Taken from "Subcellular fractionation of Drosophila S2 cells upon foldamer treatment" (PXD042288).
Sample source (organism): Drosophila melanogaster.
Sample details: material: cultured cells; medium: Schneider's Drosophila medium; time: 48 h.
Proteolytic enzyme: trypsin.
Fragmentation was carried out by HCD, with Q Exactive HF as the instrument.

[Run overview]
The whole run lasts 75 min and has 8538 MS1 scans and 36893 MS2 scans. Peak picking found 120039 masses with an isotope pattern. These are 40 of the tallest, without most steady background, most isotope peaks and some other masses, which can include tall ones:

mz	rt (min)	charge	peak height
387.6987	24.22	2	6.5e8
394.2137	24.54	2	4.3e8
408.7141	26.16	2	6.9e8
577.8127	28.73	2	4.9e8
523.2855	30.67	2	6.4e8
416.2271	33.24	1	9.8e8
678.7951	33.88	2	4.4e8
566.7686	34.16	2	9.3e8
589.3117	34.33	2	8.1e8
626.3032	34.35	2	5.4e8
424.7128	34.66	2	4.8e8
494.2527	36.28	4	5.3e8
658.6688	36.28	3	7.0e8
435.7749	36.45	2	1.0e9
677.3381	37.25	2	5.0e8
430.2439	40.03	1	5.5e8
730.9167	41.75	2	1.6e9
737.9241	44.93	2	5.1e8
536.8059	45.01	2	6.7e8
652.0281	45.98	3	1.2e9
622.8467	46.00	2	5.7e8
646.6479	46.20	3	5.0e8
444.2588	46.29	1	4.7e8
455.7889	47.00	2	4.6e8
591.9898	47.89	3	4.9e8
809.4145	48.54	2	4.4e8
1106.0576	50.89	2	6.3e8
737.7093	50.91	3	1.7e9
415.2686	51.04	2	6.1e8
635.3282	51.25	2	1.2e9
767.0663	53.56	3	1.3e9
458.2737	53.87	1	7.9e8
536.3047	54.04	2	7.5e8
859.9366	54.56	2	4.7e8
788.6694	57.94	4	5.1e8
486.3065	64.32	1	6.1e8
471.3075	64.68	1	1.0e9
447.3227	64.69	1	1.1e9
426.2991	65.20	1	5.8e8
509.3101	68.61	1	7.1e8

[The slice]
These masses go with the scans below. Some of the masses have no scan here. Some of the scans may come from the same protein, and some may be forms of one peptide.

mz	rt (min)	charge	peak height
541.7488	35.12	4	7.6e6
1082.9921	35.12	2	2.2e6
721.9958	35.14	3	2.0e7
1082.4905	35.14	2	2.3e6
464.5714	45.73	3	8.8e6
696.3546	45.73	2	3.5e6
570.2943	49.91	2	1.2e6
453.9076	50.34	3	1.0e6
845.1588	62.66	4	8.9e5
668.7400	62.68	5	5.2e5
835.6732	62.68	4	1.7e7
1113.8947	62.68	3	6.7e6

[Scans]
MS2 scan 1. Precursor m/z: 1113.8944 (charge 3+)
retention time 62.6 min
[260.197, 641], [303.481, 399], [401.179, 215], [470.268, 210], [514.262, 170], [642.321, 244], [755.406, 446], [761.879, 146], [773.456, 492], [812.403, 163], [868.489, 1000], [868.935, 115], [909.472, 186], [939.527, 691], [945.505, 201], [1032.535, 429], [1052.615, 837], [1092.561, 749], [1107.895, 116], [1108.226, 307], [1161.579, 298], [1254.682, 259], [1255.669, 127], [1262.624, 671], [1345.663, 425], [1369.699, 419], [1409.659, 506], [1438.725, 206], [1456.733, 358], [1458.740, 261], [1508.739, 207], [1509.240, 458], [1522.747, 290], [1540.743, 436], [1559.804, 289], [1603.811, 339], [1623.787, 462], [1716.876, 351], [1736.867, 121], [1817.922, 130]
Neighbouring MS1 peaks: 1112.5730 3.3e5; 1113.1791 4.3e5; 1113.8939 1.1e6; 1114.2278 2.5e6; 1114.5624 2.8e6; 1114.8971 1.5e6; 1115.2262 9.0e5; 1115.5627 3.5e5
Interpreted peaks:
868.49 b7
1052.62 b9
1092.56 p-64^3
939.53 b8
1262.62 y11
260.20 y2
1409.66 y12
773.46 y6
1623.79 y14
755.41 b6
1540.74 b27^2
1032.54 y9
1345.66 y12-64
1369.70 b12
1456.73 b13
1716.88 b15
1603.81 b14
1108.23 p-17^3
1161.58 y10
1522.75 y13
1559.80 y14-64
1458.74 y13-64
1254.68 b11
642.32 b5
401.18 b3
470.27 b8^2
1438.73 b13-18
945.51 y8
909.47 b16^2
514.26 b4
812.40 y14^2
761.88 y13^2
1817.92 b16
1736.87 y15
1107.90 p-18^3
868.94 y15^2
Matches:
1. REDLQLIAISDDSFLTLM(ox)TESGDLREDLK: 0.99

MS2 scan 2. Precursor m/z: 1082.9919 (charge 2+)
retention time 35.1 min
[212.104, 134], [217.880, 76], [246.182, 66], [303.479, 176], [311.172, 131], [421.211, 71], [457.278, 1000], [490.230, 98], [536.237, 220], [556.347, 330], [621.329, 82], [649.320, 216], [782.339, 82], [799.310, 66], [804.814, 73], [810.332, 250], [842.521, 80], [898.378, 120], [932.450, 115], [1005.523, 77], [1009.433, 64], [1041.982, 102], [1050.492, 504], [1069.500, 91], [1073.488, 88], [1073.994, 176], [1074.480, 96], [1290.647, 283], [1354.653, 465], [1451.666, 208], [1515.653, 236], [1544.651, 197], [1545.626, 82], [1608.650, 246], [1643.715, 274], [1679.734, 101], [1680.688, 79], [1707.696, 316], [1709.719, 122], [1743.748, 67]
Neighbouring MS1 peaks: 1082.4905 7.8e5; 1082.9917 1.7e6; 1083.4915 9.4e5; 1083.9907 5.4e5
Interpreted peaks:
457.28 y4
1050.49 p-64^2
1354.65 y12
556.35 y5
1707.70 b14
1290.65 y12-64
810.33 b6
1608.65 b13
1515.65 y13
536.24 b4
649.32 b5
1451.67 y13-64
1073.99 p-17^2
212.10 int. PN
311.17 int. VPN
932.45 y8
1069.50 y9
1073.49 p-18^2
782.34 a6
621.33 a5
804.81 b13^2
421.21 b3
1743.75 y15
246.18 y2
1009.43 b17^2
Matches:
1. KYEDIC[+58.0055]PSTHNM[+15.9949]DVPNVK as its M+1 isotope: 0.90

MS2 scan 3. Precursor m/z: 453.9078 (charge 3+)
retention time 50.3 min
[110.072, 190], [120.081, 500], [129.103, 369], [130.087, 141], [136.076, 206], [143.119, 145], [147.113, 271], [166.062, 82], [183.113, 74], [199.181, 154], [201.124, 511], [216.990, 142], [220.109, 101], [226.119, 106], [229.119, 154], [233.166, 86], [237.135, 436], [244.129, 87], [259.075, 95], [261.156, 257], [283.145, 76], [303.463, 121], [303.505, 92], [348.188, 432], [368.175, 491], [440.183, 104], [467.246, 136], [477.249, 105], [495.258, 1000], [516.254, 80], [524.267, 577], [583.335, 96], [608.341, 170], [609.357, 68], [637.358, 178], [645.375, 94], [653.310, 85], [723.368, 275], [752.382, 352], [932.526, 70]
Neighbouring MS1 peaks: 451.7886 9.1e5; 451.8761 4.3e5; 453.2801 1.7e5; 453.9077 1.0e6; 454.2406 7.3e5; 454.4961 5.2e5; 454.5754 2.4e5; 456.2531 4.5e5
Interpreted peaks:
495.26 y4
524.27 b5
201.12 int. ID-28
120.08 Imm-F
368.18 b3
237.14 b2
348.19 y3
129.10 y1-18
752.38 b7
723.37 y6
147.11 y1
261.16 y2
110.07 Imm-H
637.36 b6
608.34 y5
229.12 int. ID
130.09 y1-17
467.25 b4
477.25 y4-18
244.13 y2-17
609.36 a6
Matches:
1. VHMVGIDIFSNK: 0.99

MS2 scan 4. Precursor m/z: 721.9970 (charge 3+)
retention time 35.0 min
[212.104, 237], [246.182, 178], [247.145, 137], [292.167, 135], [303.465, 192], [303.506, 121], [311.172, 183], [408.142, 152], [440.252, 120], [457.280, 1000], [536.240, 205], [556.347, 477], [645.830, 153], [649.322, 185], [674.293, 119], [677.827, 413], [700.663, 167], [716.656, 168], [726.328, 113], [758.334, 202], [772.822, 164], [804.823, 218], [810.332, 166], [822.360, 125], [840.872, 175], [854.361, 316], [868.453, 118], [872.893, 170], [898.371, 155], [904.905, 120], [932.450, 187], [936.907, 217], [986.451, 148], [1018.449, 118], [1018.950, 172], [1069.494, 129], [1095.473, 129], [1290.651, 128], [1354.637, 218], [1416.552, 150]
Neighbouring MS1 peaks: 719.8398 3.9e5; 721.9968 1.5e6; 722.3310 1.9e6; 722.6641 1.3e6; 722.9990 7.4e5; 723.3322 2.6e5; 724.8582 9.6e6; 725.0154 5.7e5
Interpreted peaks:
457.28 y4
556.35 y5
677.83 y12^2
854.36 b14^2
212.10 int. PN
804.82 b13^2
1354.64 y12
936.91 y16^2
536.24 b4
758.33 y13^2
932.45 y8
649.32 b5
311.17 int. VPN
246.18 y2
1018.95 y17^2+i
700.66 p-64^3
810.33 b6
645.83 y12-64^2
408.14 int. YED
986.45 y17-64^2
292.17 b2
1095.47 b9
1290.65 y12-64
440.25 y4-17
868.45 y8-64
1018.45 y17^2
Matches:
1. KYEDIC[+58.0055]PSTHNM[+15.9949]DVPNVK: 0.90

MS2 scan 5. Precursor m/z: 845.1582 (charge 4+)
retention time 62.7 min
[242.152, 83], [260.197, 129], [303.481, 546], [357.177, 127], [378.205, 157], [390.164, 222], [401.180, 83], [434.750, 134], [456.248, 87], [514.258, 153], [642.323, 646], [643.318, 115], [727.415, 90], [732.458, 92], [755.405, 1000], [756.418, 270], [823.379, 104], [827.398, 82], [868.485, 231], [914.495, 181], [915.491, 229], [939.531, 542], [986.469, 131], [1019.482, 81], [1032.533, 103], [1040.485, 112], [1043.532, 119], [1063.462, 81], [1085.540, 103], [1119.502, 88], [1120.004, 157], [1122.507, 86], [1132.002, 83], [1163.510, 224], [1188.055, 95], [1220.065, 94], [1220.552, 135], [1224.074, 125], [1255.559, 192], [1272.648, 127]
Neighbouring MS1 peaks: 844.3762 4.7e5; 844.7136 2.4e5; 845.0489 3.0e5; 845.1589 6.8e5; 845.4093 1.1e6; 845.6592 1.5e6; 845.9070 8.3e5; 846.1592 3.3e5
Interpreted peaks:
755.41 b6
642.32 b5
939.53 b8
756.42 y6-17
868.49 b7
1163.51 y20^2
1255.56 y22^2
378.21 b6^2
1120.00 y19^2
514.26 b4
434.75 b7^2
260.20 y2
357.18 int. DLQ
1032.53 y9
1188.06 y21-64^2
1220.07 y21^2
727.42 a6
242.15 int. LQ
401.18 b3
Matches:
1. REDLQLIAISDDSFLTLM(ox)TESGDLREDLK and a calcium ion in place of two protons (+37.947 Da), position not fixed by the fragments: 0.40

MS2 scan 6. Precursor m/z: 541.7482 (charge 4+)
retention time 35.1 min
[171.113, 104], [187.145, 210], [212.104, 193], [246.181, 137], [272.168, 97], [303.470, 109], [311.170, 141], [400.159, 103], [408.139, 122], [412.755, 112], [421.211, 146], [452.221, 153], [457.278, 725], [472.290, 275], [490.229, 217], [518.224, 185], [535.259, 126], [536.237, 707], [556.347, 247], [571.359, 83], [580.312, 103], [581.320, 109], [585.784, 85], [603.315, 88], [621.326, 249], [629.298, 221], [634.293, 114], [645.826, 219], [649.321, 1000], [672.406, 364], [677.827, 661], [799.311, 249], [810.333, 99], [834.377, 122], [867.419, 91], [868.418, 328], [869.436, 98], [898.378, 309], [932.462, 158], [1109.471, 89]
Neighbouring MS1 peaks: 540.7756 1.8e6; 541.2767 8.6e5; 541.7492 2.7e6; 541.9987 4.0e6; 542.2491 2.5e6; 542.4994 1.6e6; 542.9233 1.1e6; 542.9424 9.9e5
Same neutral mass as scan 4, in a different charge state and at about the same time. The peaks in common include that scan's b4, b5, b6, y2, y4, y5, y8 and y12^2.
Interpreted peaks:
649.32 b5
457.28 y4
536.24 b4
677.83 y12^2
621.33 a5
556.35 y5
629.30 y11^2
645.83 y12-64^2
212.10 int. PN
518.22 b4-18
932.46 y8
452.22 y12^3
421.21 b3
311.17 int. VPN
246.18 y2
535.26 y9^2
408.14 int. YED
810.33 b6
585.78 y10^2
Matches:
1. KYEDIC[+58.0055]PSTHNM[+15.9949]DVPNVK: 0.90

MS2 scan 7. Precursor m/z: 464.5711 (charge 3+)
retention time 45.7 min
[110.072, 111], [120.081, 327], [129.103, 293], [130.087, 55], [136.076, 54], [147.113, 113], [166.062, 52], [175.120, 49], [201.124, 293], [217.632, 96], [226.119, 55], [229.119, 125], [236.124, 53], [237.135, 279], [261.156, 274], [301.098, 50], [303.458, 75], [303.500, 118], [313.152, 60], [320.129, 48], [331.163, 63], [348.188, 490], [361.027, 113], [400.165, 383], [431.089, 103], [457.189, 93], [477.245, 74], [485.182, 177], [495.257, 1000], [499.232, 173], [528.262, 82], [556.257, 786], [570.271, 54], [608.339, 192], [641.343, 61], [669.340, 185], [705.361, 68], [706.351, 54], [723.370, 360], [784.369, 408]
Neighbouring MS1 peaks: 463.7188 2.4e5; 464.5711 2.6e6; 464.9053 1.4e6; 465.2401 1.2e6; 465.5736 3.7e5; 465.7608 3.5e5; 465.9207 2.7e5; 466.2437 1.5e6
Against scan 3, this peptide measures about 31.99 Da heavier. Shared peaks include scan 3's b2, y1, y2, y3, y4, y5 and y6. Moved by the same mass: scan 3's b3 to 400.17, b4 to 499.23, b5 to 556.26, b6 to 669.34, b7 to 784.37.
Interpreted peaks:
495.26 y4
556.26 b5
348.19 y3
784.37 b7
400.17 b3
723.37 y6
120.08 Imm-F
201.12 int. ID-28
129.10 y1-18
237.14 b2
261.16 y2
608.34 y5
669.34 b6
499.23 b4
229.12 int. ID
147.11 y1
110.07 Imm-H
457.19 int. HM(diox)VG
528.26 a5
477.25 y4-18
705.36 y6-18
331.16 y3-17
641.34 a6
130.09 y1-17
301.10 int. HM(diox)
320.13 int. M(diox)VG
Matches:
1. VHM(diox)VGIDIFSNK: 0.90

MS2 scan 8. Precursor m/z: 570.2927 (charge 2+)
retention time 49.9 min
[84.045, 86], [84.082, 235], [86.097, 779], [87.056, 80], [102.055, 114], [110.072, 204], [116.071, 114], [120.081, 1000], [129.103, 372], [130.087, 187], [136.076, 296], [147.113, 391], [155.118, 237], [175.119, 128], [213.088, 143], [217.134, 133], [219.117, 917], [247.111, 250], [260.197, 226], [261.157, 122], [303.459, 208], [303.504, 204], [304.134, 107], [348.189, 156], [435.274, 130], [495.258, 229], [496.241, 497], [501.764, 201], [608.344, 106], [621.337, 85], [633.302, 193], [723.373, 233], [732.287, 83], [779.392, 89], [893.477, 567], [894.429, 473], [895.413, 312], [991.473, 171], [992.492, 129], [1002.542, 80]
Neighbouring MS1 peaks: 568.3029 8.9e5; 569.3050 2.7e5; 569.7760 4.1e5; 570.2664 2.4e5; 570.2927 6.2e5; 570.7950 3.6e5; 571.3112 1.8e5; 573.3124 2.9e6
Compared with scan 3, this peptide measures about 220.13 Da lighter. Shared peaks include that scan's y1, y2, y3, y4, y5 and y6. Shifted by that mass: that scan's b4 to 247.11 (b2 here), b5 to 304.13 (b3 here).
Interpreted peaks:
120.08 Imm-F
219.12 a2
86.10 Imm-L/I
893.48 y8
147.11 y1
129.10 y1-18
247.11 b2
84.08 Imm-K-17
723.37 y6
495.26 y4
130.09 y1-17
348.19 y3
261.16 y2
304.13 b3
608.34 y5
87.06 Imm-N
Matches:
1. M(ox)VGIDIFSNK: 0.99

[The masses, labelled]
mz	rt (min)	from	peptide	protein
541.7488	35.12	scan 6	KYEDIC[+58.0055]PSTHNM[+15.9949]DVPNVK	eEF5
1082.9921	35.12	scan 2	KYEDIC[+58.0055]PSTHNM[+15.9949]DVPNVK as its M+1 isotope	eEF5
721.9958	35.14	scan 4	KYEDIC[+58.0055]PSTHNM[+15.9949]DVPNVK	eEF5
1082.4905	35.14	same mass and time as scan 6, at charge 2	KYEDIC[+58.0055]PSTHNM[+15.9949]DVPNVK	eEF5
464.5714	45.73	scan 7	VHM(diox)VGIDIFSNK	eEF5
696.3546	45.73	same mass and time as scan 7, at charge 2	VHM(diox)VGIDIFSNK	eEF5
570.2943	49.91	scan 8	M(ox)VGIDIFSNK	eEF5
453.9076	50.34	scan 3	VHMVGIDIFSNK	eEF5
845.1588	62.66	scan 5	REDLQLIAISDDSFLTLM(ox)TESGDLREDLK with a calcium ion in place of two protons (+37.947 Da); the site is not settled (only a guess)	eEF5, if the peptide is right
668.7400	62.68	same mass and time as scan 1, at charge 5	REDLQLIAISDDSFLTLM(ox)TESGDLREDLK	eEF5
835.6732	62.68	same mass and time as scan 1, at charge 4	REDLQLIAISDDSFLTLM(ox)TESGDLREDLK	eEF5
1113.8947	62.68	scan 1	REDLQLIAISDDSFLTLM(ox)TESGDLREDLK	eEF5

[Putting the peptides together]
- Scans 1, 2, 3, 4, 6, 7 and 8: 4 peptides of Eukaryotic translation initiation factor 5A (eEF5, Q9GU68). These scans cover residues 57-115 of its 159 residues. Scan 5 may belong here too.